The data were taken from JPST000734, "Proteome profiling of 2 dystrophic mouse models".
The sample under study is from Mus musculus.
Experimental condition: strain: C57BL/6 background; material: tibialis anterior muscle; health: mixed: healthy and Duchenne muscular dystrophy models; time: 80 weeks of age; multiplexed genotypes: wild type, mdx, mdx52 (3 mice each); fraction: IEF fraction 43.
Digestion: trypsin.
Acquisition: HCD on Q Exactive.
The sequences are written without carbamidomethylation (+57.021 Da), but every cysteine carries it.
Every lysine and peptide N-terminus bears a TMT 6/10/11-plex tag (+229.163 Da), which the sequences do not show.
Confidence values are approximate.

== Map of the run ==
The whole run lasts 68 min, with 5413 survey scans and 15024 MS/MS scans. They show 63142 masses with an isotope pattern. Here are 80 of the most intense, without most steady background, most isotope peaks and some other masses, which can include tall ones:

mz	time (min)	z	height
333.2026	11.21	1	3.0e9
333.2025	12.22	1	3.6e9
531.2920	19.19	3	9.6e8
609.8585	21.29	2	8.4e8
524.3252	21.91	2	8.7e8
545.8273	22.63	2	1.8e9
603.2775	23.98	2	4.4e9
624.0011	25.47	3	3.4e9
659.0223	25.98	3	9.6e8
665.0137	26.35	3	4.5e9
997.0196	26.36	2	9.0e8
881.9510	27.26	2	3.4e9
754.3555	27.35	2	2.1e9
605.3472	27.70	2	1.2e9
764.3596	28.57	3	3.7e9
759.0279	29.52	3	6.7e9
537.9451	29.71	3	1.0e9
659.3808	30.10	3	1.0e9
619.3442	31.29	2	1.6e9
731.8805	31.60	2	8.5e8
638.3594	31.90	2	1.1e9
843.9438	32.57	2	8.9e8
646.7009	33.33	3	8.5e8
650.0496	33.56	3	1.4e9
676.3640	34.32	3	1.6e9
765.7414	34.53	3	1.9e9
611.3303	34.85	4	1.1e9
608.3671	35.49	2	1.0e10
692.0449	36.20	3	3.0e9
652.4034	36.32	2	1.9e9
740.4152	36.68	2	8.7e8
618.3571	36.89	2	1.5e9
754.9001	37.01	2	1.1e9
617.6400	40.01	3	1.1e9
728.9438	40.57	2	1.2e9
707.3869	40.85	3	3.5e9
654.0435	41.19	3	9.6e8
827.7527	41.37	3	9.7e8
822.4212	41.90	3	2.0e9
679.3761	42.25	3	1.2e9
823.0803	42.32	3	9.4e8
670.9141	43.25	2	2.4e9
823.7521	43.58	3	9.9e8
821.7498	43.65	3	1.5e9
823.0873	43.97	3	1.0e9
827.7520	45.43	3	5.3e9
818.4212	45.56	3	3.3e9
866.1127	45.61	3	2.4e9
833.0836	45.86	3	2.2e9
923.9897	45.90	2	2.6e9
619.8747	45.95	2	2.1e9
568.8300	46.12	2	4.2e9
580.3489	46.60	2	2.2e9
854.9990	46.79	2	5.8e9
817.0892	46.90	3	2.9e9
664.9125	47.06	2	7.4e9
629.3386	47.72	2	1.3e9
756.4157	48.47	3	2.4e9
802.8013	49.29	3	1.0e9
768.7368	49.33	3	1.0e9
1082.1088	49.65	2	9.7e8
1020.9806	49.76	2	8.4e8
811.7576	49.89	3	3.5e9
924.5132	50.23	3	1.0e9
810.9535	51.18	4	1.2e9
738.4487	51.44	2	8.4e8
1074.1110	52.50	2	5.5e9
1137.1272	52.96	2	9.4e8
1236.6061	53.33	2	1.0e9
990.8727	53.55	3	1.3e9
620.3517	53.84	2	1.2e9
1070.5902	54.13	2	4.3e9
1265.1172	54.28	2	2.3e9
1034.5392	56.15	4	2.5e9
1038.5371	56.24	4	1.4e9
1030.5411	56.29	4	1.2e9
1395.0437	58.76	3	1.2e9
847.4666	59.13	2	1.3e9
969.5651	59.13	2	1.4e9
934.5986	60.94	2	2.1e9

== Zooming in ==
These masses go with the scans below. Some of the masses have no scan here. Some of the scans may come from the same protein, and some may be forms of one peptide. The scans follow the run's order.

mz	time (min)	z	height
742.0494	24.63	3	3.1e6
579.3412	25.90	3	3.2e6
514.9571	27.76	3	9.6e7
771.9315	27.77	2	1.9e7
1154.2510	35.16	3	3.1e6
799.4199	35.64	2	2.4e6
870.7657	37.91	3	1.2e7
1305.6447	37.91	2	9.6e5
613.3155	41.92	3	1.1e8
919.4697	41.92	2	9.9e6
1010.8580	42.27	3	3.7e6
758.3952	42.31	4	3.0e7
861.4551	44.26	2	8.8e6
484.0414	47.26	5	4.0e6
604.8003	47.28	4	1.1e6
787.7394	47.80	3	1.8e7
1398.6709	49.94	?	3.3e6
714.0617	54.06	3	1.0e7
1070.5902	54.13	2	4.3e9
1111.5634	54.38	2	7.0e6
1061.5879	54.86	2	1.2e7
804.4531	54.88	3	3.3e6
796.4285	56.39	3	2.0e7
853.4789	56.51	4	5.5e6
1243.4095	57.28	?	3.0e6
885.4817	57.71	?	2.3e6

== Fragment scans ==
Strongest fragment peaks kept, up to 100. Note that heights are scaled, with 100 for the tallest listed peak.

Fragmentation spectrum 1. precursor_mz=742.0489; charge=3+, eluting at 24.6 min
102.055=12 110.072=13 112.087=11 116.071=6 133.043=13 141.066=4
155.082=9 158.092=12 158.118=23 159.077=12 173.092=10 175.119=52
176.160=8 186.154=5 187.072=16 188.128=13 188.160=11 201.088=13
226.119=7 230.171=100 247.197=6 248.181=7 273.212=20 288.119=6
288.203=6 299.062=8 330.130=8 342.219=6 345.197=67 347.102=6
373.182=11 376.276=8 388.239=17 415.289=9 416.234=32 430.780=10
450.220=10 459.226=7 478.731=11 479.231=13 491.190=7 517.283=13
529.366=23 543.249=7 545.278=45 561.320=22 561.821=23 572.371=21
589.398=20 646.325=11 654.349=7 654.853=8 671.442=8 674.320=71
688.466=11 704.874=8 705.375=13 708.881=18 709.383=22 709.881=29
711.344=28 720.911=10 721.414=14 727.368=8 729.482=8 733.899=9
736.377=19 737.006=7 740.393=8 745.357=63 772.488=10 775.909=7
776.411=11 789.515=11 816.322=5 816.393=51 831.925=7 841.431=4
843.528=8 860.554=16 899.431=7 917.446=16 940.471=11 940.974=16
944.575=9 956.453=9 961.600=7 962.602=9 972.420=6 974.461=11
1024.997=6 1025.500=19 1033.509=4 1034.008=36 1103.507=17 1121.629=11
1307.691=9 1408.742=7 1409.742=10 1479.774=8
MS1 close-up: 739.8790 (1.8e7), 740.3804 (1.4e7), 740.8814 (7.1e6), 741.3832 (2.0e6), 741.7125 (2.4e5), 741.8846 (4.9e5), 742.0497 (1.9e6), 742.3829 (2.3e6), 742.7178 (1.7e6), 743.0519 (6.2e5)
What it could be:
1. DAEEAATGECTATVGKR: firm, 99%
Fragment matches: 102.055 immonium E, 112.087 immonium R-NH3, 133.043 immonium C(cam), 141.066 int(TG-H2O), 155.082 int(AT-H2O), 158.092 y1-NH3+, 159.077 int(TG), 173.092 int(AT), 175.119 y1+, 187.072 int(GE), 201.088 int(AE), 230.171 tag ion, 288.119 int(TGE), 330.130 int(AEE), 345.197 b1+, 347.102 int(GEC), 388.239 a2+, 415.289 int(GK), 416.234 b2+, 430.780 y6++, 517.283 a3+, 545.278 b3+, 561.320 y8++, 561.821 y8++ isotope, 572.371 y3-NH3+, 589.398 y3+, 646.325 a4+, 654.349 y10++, 654.853 y10++ isotope, 671.442 y4-NH3+, 674.320 b4+, 688.466 y4+, 704.874 y11++, 705.375 y11++ isotope, 736.377 parent-NH3+++, 740.393 y12++, 745.357 b5+, 772.488 y5-NH3+, 775.909 y13++, 776.411 y13++ isotope, 789.515 y5+, 816.393 b6+, 831.925 y14-NH3++, 843.528 y6-NH3+, 860.554 y6+, 899.431 b7-H2O+, 917.446 b7+, 940.471 y16++, 940.974 y16++ isotope, 944.575 y7-NH3+, 956.453 b8-H2O+, 961.600 y7+, 974.461 b8+, 1103.507 b9+, 1121.629 y8+, 1307.691 y10+, 1408.742 y11+, 1409.742 y11+ isotope, 1479.774 y12+

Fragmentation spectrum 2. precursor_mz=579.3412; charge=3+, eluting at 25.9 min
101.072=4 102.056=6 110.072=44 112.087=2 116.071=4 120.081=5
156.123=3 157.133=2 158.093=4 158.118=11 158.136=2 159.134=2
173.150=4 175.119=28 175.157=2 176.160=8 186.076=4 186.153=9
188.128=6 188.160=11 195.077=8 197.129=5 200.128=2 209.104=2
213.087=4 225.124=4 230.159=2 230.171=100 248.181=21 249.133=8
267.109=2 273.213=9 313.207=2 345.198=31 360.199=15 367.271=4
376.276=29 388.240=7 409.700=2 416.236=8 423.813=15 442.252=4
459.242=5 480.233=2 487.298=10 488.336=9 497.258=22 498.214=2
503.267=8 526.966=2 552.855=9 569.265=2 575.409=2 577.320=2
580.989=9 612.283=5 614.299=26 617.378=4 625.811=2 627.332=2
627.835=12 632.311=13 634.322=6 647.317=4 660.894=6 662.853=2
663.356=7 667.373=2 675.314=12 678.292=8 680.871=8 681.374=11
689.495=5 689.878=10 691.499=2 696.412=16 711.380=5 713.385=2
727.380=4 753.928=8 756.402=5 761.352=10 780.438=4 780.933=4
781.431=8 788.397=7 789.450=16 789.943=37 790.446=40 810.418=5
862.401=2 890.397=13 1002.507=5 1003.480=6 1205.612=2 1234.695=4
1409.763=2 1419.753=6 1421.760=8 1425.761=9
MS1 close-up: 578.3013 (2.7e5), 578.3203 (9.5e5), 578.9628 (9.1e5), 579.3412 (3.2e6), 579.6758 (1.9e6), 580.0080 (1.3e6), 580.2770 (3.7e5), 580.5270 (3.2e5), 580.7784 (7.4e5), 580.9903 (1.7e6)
What it could be:
1. DASEEELKK: firm, 99%
Fragment matches: 102.056 immonium E, 230.171 tag ion, 345.198 b1+, 367.271 y2++, 376.276 y1+, 388.240 a2+, 416.236 b2+, 423.813 y3++, 488.336 y4++, 503.267 b3+, 552.855 y5++, 614.299 b4-H2O+, 617.378 y6++, 632.311 b4+, 660.894 y7++, 680.871 b8++, 681.374 b8++ isotope, 696.412 y8++, 761.352 b5+, 862.401 a6+, 890.397 b6+, 1003.480 b7+

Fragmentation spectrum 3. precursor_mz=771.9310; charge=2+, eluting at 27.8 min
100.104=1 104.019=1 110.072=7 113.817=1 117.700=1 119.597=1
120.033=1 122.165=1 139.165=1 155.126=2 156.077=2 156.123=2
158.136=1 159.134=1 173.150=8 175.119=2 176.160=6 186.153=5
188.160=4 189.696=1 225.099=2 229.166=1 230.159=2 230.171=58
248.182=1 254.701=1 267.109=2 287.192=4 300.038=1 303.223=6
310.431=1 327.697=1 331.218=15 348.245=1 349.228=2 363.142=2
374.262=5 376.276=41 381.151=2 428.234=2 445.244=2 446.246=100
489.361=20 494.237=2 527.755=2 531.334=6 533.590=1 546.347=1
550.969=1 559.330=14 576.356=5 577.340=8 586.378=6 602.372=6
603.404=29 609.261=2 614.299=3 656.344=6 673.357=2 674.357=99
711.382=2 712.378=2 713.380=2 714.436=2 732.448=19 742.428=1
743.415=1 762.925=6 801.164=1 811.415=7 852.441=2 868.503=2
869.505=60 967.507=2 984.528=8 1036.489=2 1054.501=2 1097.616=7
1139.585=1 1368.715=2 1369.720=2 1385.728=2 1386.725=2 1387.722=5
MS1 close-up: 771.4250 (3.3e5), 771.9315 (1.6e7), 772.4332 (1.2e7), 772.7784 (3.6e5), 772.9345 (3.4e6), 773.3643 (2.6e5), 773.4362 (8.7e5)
What it could be:
1. TDLN[+0.9840]HENLK: firm, 99%
Fragment matches: 110.072 immonium H, 230.171 tag ion, 267.109 int(HE), 303.223 a1+, 331.218 b1+, 363.142 int(HEN-H2O), 376.276 y1+, 381.151 int(HEN), 428.234 b2-H2O+, 446.246 b2+, 489.361 y2+, 494.237 int(HENL), 527.755 b7++, 531.334 a3+, 559.330 b3+, 586.378 y3-NH3+, 603.404 y3+, 656.344 b4-H2O+, 674.357 b4+, 714.436 y4-H2O+, 732.448 y4+, 762.925 parent-H2O++, 811.415 b5+, 869.505 y5+, 967.507 y6-NH3+, 984.528 y6+, 1036.489 b7-H2O+, 1054.501 b7+, 1097.616 y7+

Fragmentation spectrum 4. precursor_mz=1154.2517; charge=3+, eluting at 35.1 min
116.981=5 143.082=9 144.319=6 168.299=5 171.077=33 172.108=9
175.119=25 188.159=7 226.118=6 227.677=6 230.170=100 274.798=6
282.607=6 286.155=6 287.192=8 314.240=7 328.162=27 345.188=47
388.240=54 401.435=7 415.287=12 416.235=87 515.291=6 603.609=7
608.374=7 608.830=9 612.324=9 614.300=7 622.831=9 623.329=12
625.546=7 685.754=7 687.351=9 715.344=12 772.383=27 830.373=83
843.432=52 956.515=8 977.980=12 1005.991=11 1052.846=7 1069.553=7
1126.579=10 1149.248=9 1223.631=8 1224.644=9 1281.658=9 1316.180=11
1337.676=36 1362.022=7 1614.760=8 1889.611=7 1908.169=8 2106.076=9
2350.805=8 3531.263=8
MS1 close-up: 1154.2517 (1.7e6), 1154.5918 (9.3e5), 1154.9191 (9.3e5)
What it could be:
1. GEP[+15.9949]GEDGKP[+15.9949]GEQGPQGLGGPP[+15.9949]GLP[+15.9949]GSAGLP[+15.9949]GR: tentative, 40%
Fragment matches: 143.082 int(P[+15.9949]G-CO), 171.077 int(P[+15.9949]G), 175.119 y1+, 226.118 int(PQ), 230.170 tag ion, 287.192 b1+, 328.162 y3-NH3+, 345.188 y3+, 388.240 a2+, 415.287 int(GK), 416.235 b2+, 515.291 y5+, 612.324 y13++, 622.831 b8++, 623.329 b8++ isotope, 687.351 a5+, 715.344 b5+, 772.383 b11++, 830.373 b6+, 843.432 y9+, 956.515 y10+, 1005.991 b16++, 1126.579 y12+, 1223.631 y13+, 1224.644 y13+ isotope, 1316.180 y26++, 1337.676 y15+

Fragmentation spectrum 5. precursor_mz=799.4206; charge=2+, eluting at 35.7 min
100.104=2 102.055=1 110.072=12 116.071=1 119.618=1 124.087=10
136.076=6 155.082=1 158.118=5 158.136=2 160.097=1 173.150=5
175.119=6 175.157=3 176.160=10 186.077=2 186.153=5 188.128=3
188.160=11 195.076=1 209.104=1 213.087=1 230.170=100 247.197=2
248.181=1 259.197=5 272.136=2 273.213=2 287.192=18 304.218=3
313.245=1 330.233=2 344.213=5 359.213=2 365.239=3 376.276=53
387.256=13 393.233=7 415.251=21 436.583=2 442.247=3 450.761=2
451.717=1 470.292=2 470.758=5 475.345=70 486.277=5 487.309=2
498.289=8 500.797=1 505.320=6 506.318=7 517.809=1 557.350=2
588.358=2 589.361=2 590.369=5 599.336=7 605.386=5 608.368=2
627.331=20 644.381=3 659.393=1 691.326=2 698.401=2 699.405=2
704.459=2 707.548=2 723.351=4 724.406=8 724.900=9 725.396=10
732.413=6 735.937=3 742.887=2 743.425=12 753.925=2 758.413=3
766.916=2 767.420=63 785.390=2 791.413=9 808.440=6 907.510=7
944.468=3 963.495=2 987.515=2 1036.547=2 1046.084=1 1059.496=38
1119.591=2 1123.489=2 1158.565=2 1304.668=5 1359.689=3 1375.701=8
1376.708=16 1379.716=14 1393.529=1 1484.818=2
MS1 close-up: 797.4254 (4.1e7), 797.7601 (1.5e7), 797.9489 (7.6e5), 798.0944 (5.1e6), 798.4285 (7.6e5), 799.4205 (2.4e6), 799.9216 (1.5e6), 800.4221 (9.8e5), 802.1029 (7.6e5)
What it could be:
1. GQM[+15.9949]EVW[+31.9898]DVK: good, 90%
Fragment matches: 102.055 immonium E, 230.170 tag ion, 259.197 a1+, 287.192 b1+, 376.276 y1+, 387.256 a2+, 415.251 b2+, 475.345 y2+, 498.289 b3-CH4SO+, 590.369 y3+, 627.331 b4-CH4SO+, 691.326 b4+, 767.420 parent-CH4SO++, 791.413 y4-NH3+, 808.440 y4+, 907.510 y5+, 944.468 b6-CH4SO+, 1036.547 y6+, 1059.496 b7-CH4SO+, 1119.591 y7-CH4SO+, 1123.489 b7+, 1158.565 b8-CH4SO+

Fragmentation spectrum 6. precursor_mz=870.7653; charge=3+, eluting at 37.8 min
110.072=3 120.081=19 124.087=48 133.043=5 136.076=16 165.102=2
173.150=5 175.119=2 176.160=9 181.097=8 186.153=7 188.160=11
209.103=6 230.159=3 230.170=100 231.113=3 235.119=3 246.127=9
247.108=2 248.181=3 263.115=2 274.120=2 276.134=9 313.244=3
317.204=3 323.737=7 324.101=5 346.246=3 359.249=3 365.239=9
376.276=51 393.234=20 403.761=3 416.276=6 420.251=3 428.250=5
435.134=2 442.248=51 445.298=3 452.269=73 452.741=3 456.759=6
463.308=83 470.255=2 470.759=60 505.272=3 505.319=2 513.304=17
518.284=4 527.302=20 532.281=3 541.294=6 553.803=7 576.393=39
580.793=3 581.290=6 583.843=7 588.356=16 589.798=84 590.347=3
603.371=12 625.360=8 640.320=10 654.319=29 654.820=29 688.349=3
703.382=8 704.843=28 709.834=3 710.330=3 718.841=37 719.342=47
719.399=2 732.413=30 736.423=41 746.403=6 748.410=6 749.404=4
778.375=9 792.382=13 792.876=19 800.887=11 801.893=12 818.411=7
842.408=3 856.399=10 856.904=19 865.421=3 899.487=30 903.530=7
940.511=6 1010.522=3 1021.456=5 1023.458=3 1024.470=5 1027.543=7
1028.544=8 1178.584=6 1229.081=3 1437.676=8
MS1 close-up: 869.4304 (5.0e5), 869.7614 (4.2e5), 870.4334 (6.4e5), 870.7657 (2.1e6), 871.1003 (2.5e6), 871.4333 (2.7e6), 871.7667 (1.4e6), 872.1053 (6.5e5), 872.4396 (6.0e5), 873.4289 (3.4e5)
What it could be:
1. SKNDCDEEFQYCLSK: firm, 99%
Fragment matches: 120.081 immonium F, 133.043 immonium C(cam), 136.076 immonium Y, 230.170 tag ion, 246.127 int(CL-CO), 274.120 int(CL), 276.134 int(FQ), 317.204 b1+, 324.101 int(YC), 359.249 y1-NH3+, 376.276 y1+, 445.298 y2-H2O+, 452.269 b4++, 463.308 y2+, 505.272 y6-H2O++, 532.281 b5++, 576.393 y3+, 580.793 b6-H2O++, 581.290 b6-NH3++, 589.798 b6++, 654.319 b7++, 654.820 b7++ isotope, 709.834 b8-H2O++, 710.330 b8-NH3++, 718.841 b8++, 719.342 b8++ isotope, 719.399 y4-NH3+, 736.423 y4+, 792.382 b9++, 856.399 b10++, 856.904 b10++ isotope, 899.487 y5+, 903.530 b4+, 1010.522 y6-NH3+, 1027.543 y6+, 1028.544 y6+ isotope, 1178.584 b6+

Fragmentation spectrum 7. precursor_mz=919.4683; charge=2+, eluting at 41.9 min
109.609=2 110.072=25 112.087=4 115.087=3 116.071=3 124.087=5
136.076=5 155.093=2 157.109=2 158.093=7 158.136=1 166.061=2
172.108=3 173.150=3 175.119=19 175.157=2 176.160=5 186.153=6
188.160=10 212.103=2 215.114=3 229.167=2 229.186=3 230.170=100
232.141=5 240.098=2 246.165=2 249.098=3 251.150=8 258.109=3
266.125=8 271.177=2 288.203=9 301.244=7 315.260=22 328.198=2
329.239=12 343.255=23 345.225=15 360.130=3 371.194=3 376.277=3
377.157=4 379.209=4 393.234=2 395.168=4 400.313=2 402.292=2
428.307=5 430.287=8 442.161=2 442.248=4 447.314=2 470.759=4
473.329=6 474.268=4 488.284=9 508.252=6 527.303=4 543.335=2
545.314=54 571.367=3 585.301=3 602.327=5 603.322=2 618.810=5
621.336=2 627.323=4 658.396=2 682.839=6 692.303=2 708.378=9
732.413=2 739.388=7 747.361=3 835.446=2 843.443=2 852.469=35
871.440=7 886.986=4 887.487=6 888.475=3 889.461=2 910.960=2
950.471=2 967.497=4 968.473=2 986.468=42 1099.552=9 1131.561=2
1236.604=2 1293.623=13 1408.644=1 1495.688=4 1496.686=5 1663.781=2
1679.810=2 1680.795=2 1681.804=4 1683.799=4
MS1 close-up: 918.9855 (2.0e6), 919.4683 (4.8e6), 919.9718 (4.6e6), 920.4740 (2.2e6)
What it could be:
1. LSDYYDIHQEIGR: firm, 99%
Fragment matches: 110.072 immonium H, 112.087 immonium R-NH3, 136.076 immonium Y, 157.109 y1-H2O+, 158.093 y1-NH3+, 175.119 y1+, 215.114 y2-NH3+, 230.170 tag ion, 232.141 y2+, 240.098 int(QE-H2O), 251.150 int(IH), 258.109 int(QE), 266.125 int(HQ), 315.260 a1+, 328.198 y3-NH3+, 343.255 b1+, 345.225 y3+, 371.194 int(QEI), 377.157 int(HQE-H2O), 379.209 int(IHQ), 395.168 int(HQE), 402.292 a2+, 430.287 b2+, 442.161 int(DYY), 474.268 y4+, 508.252 int(IHQE), 527.303 b3-H2O+, 545.314 b3+, 585.301 y5-NH3+, 602.327 y5+, 618.810 b8++, 682.839 b9++, 708.378 b4+, 739.388 y6+, 747.361 b10++, 835.446 y7-NH3+, 843.443 a5+, 852.469 y7+, 871.440 b5+, 910.960 parent-NH3++, 950.471 y8-NH3+, 967.497 y8+, 986.468 b6+, 1099.552 b7+, 1236.604 b8+, 1293.623 y10+, 1408.644 y11+, 1495.688 y12+, 1496.686 y12+ isotope

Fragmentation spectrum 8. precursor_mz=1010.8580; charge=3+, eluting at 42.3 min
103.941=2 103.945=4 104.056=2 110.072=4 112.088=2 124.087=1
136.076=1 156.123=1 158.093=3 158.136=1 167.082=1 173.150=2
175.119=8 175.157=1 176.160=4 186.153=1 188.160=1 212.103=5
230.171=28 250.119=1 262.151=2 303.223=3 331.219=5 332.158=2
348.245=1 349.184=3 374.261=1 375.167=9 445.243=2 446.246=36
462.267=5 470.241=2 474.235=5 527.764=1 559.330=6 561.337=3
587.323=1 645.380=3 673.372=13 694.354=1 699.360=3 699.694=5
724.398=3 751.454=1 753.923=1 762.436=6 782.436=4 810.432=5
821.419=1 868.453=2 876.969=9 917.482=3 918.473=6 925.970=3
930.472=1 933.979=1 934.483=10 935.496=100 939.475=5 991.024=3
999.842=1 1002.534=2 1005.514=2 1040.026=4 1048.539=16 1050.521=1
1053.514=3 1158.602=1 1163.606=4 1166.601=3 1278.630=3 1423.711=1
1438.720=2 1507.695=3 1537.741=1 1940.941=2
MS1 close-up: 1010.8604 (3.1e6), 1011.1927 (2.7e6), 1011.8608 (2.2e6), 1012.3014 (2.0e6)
Compared with scan 3, the neutral mass is about 1487.70 Da heavier. Recurring here: that scan's b1+, b2+ and b3+.
What it could be:
1. TDLNHENLKGGDDLDPNYVLSSR: firm, 99%
Fragment matches: 110.072 immonium H, 112.088 immonium R-NH3, 136.076 immonium Y, 158.093 y1-NH3+, 175.119 y1+, 212.103 int(PN), 230.171 tag ion, 262.151 y2+, 303.223 a1+, 331.219 b1+, 332.158 y3-NH3+, 349.184 y3+, 375.167 int(PNY), 445.243 y4-NH3+, 446.246 b2+, 462.267 y4+, 470.241 b6++, 474.235 int(PNYV), 559.330 b3+, 561.337 y5+, 587.323 int(PNYVL), 645.380 a4+, 673.372 b4+, 724.398 y6+, 753.923 b9-NH3++, 762.436 b9++, 782.436 b10-NH3++, 810.432 b5+, 821.419 y7-NH3+, 868.453 b12-NH3++, 876.969 b12++, 917.482 y8-H2O+, 918.473 y8-NH3+, 925.970 b13-NH3++, 934.483 b13++, 935.496 y8+, 939.475 b6+, 991.024 b14++, 1040.026 b15-NH3++, 1048.539 b15++, 1050.521 y9+, 1053.514 b7+, 1163.606 y10+, 1166.601 b8+, 1278.630 y11+, 1507.695 y14+

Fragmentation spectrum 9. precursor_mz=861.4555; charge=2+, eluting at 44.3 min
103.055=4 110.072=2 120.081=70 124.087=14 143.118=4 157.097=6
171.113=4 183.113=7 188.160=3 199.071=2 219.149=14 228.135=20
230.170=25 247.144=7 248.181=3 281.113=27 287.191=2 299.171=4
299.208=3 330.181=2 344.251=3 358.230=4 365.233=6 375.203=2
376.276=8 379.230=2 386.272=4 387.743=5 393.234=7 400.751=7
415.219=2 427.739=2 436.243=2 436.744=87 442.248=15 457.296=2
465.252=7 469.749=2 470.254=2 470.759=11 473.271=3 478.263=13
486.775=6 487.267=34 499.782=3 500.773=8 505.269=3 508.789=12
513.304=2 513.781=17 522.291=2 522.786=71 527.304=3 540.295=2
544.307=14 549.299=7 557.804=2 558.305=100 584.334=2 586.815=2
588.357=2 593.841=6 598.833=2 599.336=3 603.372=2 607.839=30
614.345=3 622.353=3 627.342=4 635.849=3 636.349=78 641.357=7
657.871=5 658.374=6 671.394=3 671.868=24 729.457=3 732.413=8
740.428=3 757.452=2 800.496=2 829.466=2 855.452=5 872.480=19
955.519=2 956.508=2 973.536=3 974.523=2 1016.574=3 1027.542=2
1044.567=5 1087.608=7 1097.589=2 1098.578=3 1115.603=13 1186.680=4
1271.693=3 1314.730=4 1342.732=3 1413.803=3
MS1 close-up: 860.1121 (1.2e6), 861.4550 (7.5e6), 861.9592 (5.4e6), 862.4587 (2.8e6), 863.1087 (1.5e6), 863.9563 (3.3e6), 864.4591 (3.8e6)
What it could be:
1. RGTGGVDTAAVGAVFD: firm, 99%
Fragment matches: 120.081 immonium F, 143.118 int(AV-CO), 157.097 int(GV), 171.113 int(AV), 219.149 int(VF-CO), 228.135 int(AVG), 230.170 tag ion, 247.144 int(VF), 281.113 y2+, 299.171 int(AAVG), 375.203 int(GAVF), 386.272 b1+, 478.263 b8-H2O++, 487.267 b8++, 513.781 b9-H2O++, 522.786 b9++, 549.299 b10-H2O++, 558.305 b10++, 584.334 b4-NH3+, 598.833 b11-H2O++, 607.839 b11++, 627.342 b12-H2O++, 636.349 b12++, 641.357 b5-NH3+, 671.868 b13++, 729.457 a6+, 740.428 b6-NH3+, 757.452 b6+, 855.452 b7-NH3+, 872.480 b7+, 955.519 b8-H2O+, 956.508 b8-NH3+, 973.536 b8+, 1016.574 a9+, 1027.542 b9-NH3+, 1044.567 b9+, 1087.608 a10+, 1097.589 b10-H2O+, 1098.578 b10-NH3+, 1115.603 b10+, 1271.693 b12+, 1314.730 a13+, 1342.732 b13+

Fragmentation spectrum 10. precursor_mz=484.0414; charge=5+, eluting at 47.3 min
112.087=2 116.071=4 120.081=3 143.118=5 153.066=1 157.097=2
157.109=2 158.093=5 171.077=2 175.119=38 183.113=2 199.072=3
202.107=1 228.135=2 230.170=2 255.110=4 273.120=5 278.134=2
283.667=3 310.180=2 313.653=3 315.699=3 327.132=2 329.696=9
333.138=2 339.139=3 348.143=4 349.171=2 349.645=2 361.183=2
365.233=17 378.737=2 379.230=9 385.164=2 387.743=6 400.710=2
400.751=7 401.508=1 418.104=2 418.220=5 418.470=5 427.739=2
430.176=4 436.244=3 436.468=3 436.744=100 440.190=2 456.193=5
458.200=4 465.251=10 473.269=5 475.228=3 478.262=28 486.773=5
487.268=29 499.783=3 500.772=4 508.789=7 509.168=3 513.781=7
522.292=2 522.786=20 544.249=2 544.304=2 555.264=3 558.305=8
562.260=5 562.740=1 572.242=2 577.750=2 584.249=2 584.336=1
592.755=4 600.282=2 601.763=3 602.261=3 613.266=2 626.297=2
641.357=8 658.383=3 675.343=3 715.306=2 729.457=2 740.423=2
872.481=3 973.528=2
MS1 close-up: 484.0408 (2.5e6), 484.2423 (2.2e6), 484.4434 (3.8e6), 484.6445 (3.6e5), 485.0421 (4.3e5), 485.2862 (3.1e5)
Compared with scan 9, the neutral mass is about 694.27 Da heavier. The peaks in common include scan 9's b7+, b8+, b8++, b9++ and b10++.
What it could be:
1. RGTGGVDTAAVGAVFDISNADR plus a calcium ion in place of two protons (+37.947 Da), site not determined: good, 90%
Fragment matches: 112.087 immonium R-NH3, 120.081 immonium F, 157.097 int(GV), 157.109 y1-H2O+, 158.093 y1-NH3+, 175.119 y1+, 228.135 int(AVG), 230.170 tag ion, 273.120 y2-NH3+, 329.696 b5++, 361.183 y3+, 379.230 b6++, 427.739 b7-H2O++, 436.744 b7++, 458.200 y4-NH3+, 475.228 y4+, 478.262 b8-H2O++, 487.268 b8++, 513.781 b9-H2O++, 522.786 b9++, 544.249 y5-H2O+, 558.305 b10++, 562.260 y5+, 584.336 b4-NH3+, 592.755 y11-H2O++, 601.763 y11++, 602.261 y11++ isotope, 641.357 b5-NH3+, 658.383 b5+, 675.343 y6+, 740.423 b6-NH3+, 872.481 b7+, 973.528 b8+

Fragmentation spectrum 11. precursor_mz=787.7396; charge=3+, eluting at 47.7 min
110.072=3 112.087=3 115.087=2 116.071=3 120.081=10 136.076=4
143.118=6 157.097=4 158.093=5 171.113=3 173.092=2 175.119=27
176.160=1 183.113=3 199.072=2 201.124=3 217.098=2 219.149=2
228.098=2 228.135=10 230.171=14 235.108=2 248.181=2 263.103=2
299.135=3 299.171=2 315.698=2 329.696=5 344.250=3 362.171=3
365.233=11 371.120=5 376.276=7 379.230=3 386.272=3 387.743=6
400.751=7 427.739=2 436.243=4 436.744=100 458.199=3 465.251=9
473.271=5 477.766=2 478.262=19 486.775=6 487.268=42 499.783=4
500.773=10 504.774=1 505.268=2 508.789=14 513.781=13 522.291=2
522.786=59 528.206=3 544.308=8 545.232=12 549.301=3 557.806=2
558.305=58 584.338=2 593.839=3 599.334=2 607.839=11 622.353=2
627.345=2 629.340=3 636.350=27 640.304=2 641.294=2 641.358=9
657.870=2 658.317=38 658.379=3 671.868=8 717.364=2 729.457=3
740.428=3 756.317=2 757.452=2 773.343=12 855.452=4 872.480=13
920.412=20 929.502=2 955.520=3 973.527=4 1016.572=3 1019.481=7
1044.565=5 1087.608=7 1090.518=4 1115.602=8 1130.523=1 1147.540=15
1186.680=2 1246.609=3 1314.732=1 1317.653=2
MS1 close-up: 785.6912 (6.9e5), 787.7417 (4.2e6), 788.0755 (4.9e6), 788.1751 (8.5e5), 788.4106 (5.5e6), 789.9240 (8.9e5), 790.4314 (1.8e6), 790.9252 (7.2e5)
Compared with scan 10, this peptide measures about 54.97 Da lighter. The peaks in common include scan 10's b6++, b7+, b7++, b8+, b8++, b9++, b10++ and y1+.
What it could be:
1. RGTGGVDTAAVGAVFDISN[-17.0265]ADR: fair, 70%
Fragment matches: 112.087 immonium R-NH3, 120.081 immonium F, 143.118 int(AV-CO), 157.097 int(GV), 158.093 y1-NH3+, 171.113 int(AV), 173.092 int(TA), 175.119 y1+, 183.113 int(IS-H2O), 201.124 int(IS), 228.135 int(AVG), 230.171 tag ion, 235.108 int(FD-CO), 263.103 int(FD), 299.171 int(AAVG), 329.696 b5++, 362.171 int(VFD), 371.120 int(SN[-17.0265]AD), 379.230 b6++, 386.272 b1+, 427.739 b7-H2O++, 436.744 b7++, 458.199 y4+, 478.262 b8-H2O++, 487.268 b8++, 513.781 b9-H2O++, 522.786 b9++, 528.206 y5-NH3+, 545.232 y5+, 549.301 b10-H2O++, 558.305 b10++, 584.338 b4-NH3+, 607.839 b11++, 627.345 b12-H2O++, 636.350 b12++, 640.304 y6-H2O+, 641.294 y6-NH3+, 641.358 b5-NH3+, 658.317 y6+, 658.379 b5+, 671.868 b13++, 729.457 a6+, 740.428 b6-NH3+, 756.317 y7-NH3+, 757.452 b6+, 773.343 y7+, 855.452 b7-NH3+, 872.480 b7+, 920.412 y8+, 955.520 b8-H2O+, 973.527 b8+, 1016.572 a9+, 1019.481 y9+, 1044.565 b9+, 1087.608 a10+, 1090.518 y10+, 1115.602 b10+, 1130.523 y11-NH3+, 1147.540 y11+, 1246.609 y12+, 1317.653 y13+

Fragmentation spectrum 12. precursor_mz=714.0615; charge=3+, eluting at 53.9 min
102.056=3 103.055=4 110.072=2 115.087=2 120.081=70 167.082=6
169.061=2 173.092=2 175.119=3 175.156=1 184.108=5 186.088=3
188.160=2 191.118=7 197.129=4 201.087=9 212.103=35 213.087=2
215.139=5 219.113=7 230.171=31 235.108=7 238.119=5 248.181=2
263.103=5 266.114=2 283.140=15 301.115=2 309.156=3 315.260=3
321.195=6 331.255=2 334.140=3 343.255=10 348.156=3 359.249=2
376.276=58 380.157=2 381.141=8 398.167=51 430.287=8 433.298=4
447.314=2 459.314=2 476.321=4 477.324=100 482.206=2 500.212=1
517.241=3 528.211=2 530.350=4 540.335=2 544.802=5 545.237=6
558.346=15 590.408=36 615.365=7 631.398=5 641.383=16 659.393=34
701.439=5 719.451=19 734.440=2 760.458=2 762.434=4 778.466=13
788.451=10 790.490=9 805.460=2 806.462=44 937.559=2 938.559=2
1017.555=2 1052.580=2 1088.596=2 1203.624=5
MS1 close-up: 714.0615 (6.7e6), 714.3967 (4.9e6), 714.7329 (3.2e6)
What it could be:
1. LSQTFPNADFAEITK: firm, 99%
Fragment matches: 102.056 immonium E, 120.081 immonium F, 173.092 int(AE-CO), 184.108 int(PN-CO), 186.088 int(NA), 191.118 int(FA-CO), 197.129 int(IT-H2O), 201.087 int(AE), 212.103 int(PN), 215.139 int(IT), 219.113 int(FA), 230.171 tag ion, 235.108 int(DF-CO), 263.103 int(DF), 283.140 int(PNA), 301.115 int(NAD), 315.260 a1+, 334.140 int(ADF), 343.255 b1+, 348.156 int(FAE), 359.249 y1-NH3+, 376.276 y1+, 398.167 int(PNAD), 430.287 b2+, 459.314 y2-H2O+, 477.324 y2+, 530.350 a3+, 540.335 b3-H2O+, 545.237 int(PNADF), 558.346 b3+, 590.408 y3+, 631.398 a4+, 641.383 b4-H2O+, 659.393 b4+, 701.439 y4-H2O+, 719.451 y4+, 778.466 a5+, 788.451 b5-H2O+, 790.490 y5+, 806.462 b5+, 937.559 y6+, 1017.555 b7+, 1052.580 y7+, 1088.596 b8+, 1203.624 b9+

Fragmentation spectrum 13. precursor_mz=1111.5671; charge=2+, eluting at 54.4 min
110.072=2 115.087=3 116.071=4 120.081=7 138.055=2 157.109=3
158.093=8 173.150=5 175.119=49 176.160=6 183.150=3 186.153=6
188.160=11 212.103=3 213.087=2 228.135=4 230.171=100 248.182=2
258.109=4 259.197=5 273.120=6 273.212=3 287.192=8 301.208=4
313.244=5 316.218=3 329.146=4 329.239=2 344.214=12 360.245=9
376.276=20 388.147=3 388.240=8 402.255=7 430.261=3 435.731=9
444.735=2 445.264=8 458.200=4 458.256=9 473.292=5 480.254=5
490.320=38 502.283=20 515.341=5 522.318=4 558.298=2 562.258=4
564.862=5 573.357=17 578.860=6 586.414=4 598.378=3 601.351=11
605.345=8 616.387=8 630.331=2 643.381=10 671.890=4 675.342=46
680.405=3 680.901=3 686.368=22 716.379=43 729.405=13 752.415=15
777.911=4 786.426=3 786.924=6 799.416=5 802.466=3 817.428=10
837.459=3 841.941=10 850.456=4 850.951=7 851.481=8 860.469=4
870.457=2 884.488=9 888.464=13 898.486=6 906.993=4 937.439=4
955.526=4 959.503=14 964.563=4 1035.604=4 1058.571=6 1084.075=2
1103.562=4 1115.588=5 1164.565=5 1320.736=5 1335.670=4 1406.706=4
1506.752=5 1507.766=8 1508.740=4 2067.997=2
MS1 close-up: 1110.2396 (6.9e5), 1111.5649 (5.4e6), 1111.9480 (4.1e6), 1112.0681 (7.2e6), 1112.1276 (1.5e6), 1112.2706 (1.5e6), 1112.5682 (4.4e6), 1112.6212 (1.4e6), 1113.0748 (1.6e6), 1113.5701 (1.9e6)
Relative to scan 10, this peptide measures about 194.05 Da lighter. Shared peaks include that scan's y1+, y5+ and y6+.
What it could be:
1. GTGGVDTAAVGAVFDISNADR: firm, 99%
Fragment matches: 120.081 immonium F, 157.109 y1-H2O+, 158.093 y1-NH3+, 175.119 y1+, 228.135 int(AVG), 230.171 tag ion, 259.197 a1+, 273.120 y2-NH3+, 287.192 b1+, 329.146 int(GGVD), 360.245 a2+, 388.147 int(SNAD), 388.240 b2+, 445.264 b3+, 458.200 y4-NH3+, 502.283 b4+, 562.258 y5+, 573.357 a5+, 601.351 b5+, 675.342 y6+, 716.379 b6+, 799.416 b7-H2O+, 817.428 b7+, 860.469 a8+, 870.457 b8-H2O+, 888.464 b8+, 937.439 y8+, 959.503 b9+, 1058.571 b10+, 1115.588 b11+, 1164.565 y11+, 1506.752 y15+, 1507.766 y15+ isotope

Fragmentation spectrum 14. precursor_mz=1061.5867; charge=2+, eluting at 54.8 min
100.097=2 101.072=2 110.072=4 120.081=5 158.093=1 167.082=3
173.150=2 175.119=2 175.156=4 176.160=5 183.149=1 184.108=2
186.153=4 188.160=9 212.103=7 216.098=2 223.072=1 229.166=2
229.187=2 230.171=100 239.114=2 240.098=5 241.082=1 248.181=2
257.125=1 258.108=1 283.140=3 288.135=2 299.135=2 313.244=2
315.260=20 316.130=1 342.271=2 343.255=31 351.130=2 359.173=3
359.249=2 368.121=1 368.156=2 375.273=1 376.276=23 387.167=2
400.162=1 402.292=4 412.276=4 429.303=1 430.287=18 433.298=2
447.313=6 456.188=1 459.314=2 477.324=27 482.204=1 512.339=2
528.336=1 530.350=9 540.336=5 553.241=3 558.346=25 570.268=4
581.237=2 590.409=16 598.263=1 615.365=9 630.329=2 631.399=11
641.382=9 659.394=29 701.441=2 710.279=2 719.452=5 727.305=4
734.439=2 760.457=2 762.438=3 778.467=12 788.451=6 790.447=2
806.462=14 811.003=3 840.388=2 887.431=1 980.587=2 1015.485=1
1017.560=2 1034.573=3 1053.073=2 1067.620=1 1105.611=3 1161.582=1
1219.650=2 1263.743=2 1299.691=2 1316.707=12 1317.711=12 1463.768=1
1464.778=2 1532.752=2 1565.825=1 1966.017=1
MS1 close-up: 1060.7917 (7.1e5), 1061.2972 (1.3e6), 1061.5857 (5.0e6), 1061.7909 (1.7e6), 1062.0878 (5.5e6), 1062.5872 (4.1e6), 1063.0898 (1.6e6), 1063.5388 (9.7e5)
Compared with scan 12, this peptide measures about 18.00 Da lighter. The peaks in common include that scan's b3+, b4+, b5+, b7+, y1+, y2+, y3+ and y4+. Moved by the same mass: scan 12's y7+ to 1034.573.
What it could be:
1. LSQTFPNAD[-18.0106]FAEITK: good, 85%
Fragment matches: 101.072 immonium Q, 120.081 immonium F, 184.108 int(PN-CO), 212.103 int(PN), 216.098 int(SQ), 230.171 tag ion, 283.140 int(PNA), 315.260 a1+, 316.130 int(AD[-18.0106]F), 343.255 b1+, 359.173 int(FPN), 359.249 y1-NH3+, 376.276 y1+, 387.167 int(AD[-18.0106]FA), 402.292 a2+, 412.276 b2-H2O+, 430.287 b2+, 459.314 y2-H2O+, 477.324 y2+, 530.350 a3+, 540.336 b3-H2O+, 558.346 b3+, 590.409 y3+, 598.263 int(PNAD[-18.0106]FA), 631.399 a4+, 641.382 b4-H2O+, 659.394 b4+, 701.441 y4-H2O+, 719.452 y4+, 778.467 a5+, 788.451 b5-H2O+, 806.462 b5+, 1017.560 b7+, 1034.573 y7+, 1053.073 parent-NH3++, 1105.611 y8+, 1219.650 y9+, 1299.691 y10-NH3+, 1316.707 y10+, 1317.711 y10+ isotope, 1463.768 y11+, 1464.778 y11+ isotope, 1532.752 b12+

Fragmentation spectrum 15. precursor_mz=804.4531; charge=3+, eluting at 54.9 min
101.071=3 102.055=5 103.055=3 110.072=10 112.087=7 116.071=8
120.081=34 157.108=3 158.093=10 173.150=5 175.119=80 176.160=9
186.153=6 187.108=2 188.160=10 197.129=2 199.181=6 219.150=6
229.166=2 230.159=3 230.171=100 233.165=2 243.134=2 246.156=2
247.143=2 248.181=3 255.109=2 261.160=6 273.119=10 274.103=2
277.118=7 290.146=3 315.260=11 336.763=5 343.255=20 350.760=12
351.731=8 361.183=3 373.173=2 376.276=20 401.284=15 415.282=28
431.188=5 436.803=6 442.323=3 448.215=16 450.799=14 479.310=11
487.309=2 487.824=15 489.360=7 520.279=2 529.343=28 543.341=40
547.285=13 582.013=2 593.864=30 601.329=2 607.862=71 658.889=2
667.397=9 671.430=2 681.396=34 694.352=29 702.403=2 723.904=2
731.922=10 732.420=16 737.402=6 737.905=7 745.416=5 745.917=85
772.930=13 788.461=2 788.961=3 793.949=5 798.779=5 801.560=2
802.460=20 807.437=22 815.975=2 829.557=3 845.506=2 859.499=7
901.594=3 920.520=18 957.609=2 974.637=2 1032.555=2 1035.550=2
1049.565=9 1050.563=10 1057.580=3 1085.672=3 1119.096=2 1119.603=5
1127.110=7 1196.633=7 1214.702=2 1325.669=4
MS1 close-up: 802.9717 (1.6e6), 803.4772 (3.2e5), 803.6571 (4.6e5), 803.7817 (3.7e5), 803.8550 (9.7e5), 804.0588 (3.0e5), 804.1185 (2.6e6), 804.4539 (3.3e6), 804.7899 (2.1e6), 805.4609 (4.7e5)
What it could be:
1. IKEAGQEFEIIFVSADR as its M+1 isotope: firm, 99%
Fragment matches: 101.071 immonium Q, 102.055 immonium E, 112.087 immonium R-NH3, 120.081 immonium F, 157.108 y1-H2O+, 158.093 y1-NH3+, 175.119 y1+, 187.108 int(VS), 219.150 int(FV-CO), 230.171 tag ion, 233.165 int(IF-CO), 243.134 int(EI), 247.143 int(FV), 261.160 int(IF), 273.119 y2-NH3+, 274.103 int(SAD), 277.118 int(EF), 290.146 y2+, 315.260 a1+, 343.255 b1+, 350.760 b2++, 361.183 y3+, 373.173 int(VSAD), 415.282 b3++, 431.188 y4-NH3+, 448.215 y4+, 450.799 b4++, 479.310 b5++, 487.309 int(KE), 543.341 b6++, 547.285 y5+, 607.862 b7++, 681.396 b8++, 694.352 y6+, 737.402 b9-NH3++, 737.905 b9-NH3++ isotope, 745.917 b9++, 793.949 b10-NH3++, 801.560 a3+, 802.460 b10++, 807.437 y7+, 829.557 b3+, 920.520 y8+, 957.609 b5+, 1049.565 y9+, 1050.563 y9+ isotope, 1085.672 b6+, 1196.633 y10+, 1325.669 y11+

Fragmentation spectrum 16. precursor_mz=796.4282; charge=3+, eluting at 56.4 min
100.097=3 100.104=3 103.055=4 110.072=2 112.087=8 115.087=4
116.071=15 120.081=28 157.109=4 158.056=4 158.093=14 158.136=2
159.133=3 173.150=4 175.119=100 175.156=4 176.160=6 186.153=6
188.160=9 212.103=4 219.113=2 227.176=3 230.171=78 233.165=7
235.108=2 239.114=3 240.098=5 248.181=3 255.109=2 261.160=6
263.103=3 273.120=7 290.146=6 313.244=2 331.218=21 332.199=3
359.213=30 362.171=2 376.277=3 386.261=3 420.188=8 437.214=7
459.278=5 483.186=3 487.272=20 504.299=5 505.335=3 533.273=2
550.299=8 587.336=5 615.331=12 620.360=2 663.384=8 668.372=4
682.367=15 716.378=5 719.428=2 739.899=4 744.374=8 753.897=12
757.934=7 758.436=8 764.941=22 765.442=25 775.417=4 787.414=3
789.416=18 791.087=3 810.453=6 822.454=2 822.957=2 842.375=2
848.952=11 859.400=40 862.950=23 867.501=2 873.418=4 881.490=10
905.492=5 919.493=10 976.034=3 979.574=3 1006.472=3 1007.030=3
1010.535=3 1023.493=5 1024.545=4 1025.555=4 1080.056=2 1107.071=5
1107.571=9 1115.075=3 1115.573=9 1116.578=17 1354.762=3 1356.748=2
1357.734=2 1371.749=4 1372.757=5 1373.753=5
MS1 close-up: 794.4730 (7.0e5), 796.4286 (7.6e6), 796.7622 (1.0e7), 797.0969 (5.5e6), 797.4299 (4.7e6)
What it could be:
1. EQQEDFKE[+14.0157]AFLLFDR: good, 90%
Fragment matches: 112.087 immonium R-NH3, 120.081 immonium F, 157.109 y1-H2O+, 158.093 y1-NH3+, 175.119 y1+, 219.113 y3++, 227.176 int(LL), 230.171 tag ion, 233.165 int(FL-CO), 235.108 int(DF-CO), 261.160 int(FL), 263.103 int(DF), 273.120 y2-NH3+, 290.146 y2+, 331.218 a1+, 332.199 y5++, 359.213 b1+, 362.171 int(E[+14.0157]AF), 420.188 y3-NH3+, 437.214 y3+, 459.278 a2+, 487.272 b2+, 505.335 int(FK), 533.273 y4-NH3+, 550.299 y4+, 587.336 a3+, 615.331 b3+, 620.360 int(DFK), 663.384 y5+, 682.367 b7++, 716.378 a4+, 719.428 int(FKE[+14.0157]A), 744.374 b4+, 753.897 b8++, 764.941 y10++, 765.442 y10++ isotope, 789.416 b9++, 810.453 y6+, 822.454 y11++, 822.957 y11++ isotope, 842.375 b5-NH3+, 859.400 b5+, 862.950 b10++, 881.490 y7+, 919.493 b11++, 976.034 b12++, 1006.472 b6+, 1024.545 y8+, 1025.555 y8+ isotope

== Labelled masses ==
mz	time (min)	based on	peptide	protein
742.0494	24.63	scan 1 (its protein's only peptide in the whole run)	DAEEAATGECTATVGKR	Kng1 (rests on one peptide)
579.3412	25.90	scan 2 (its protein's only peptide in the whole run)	DASEEELKK	Dnajc21 (rests on one peptide)
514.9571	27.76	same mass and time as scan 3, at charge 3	TDLN[+0.9840]HENLK	Ckm
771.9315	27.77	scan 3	TDLN[+0.9840]HENLK	Ckm
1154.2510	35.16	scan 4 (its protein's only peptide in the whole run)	GEP[+15.9949]GEDGKP[+15.9949]GEQGPQGLGGPP[+15.9949]GLP[+15.9949]GSAGLP[+15.9949]GR (only a guess)	Col8a2, if the peptide is right (rests on one peptide)
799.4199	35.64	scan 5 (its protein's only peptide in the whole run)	GQM[+15.9949]EVW[+31.9898]DVK	Eif2a (rests on one peptide)
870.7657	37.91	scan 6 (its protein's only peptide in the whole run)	SKNDCDEEFQYCLSK	Pla2g12a (rests on one peptide)
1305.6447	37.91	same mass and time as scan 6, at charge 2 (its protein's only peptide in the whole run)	SKNDCDEEFQYCLSK	Pla2g12a (rests on one peptide)
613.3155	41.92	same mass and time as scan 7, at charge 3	LSDYYDIHQEIGR	Speg
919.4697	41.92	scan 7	LSDYYDIHQEIGR	Speg
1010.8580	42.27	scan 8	TDLNHENLKGGDDLDPNYVLSSR	Ckm
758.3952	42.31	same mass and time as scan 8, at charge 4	TDLNHENLKGGDDLDPNYVLSSR	Ckm
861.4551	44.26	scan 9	RGTGGVDTAAVGAVFD	Ckm
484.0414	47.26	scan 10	RGTGGVDTAAVGAVFDISNADR plus a calcium ion in place of two protons (+37.947 Da), site not determined	Ckm
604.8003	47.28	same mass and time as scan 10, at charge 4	RGTGGVDTAAVGAVFDISNADR plus a calcium ion in place of two protons (+37.947 Da), site not determined	Ckm
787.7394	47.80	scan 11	RGTGGVDTAAVGAVFDISN[-17.0265]ADR (uncertain)	Ckm, if the peptide is right
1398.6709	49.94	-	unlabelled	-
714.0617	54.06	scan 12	LSQTFPNADFAEITK	Alb
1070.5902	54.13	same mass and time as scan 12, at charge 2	LSQTFPNADFAEITK	Alb
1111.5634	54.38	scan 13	GTGGVDTAAVGAVFDISNADR	Ckm
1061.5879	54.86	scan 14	LSQTFPNAD[-18.0106]FAEITK	Alb
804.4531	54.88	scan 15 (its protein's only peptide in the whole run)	IKEAGQEFEIIFVSADR as its M+1 isotope	Nxn (rests on one peptide)
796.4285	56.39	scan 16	EQQEDFKE[+14.0157]AFLLFDR	Myl1
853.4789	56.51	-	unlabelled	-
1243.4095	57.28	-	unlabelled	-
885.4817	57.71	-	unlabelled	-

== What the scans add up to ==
- Scans 3, 8, 9, 10 and 13: 5 peptides of Creatine kinase M-type (Ckm, P07310). These scans cover residues 108-130 and 320-341 of its 381 residues. Scan 11 may belong here too.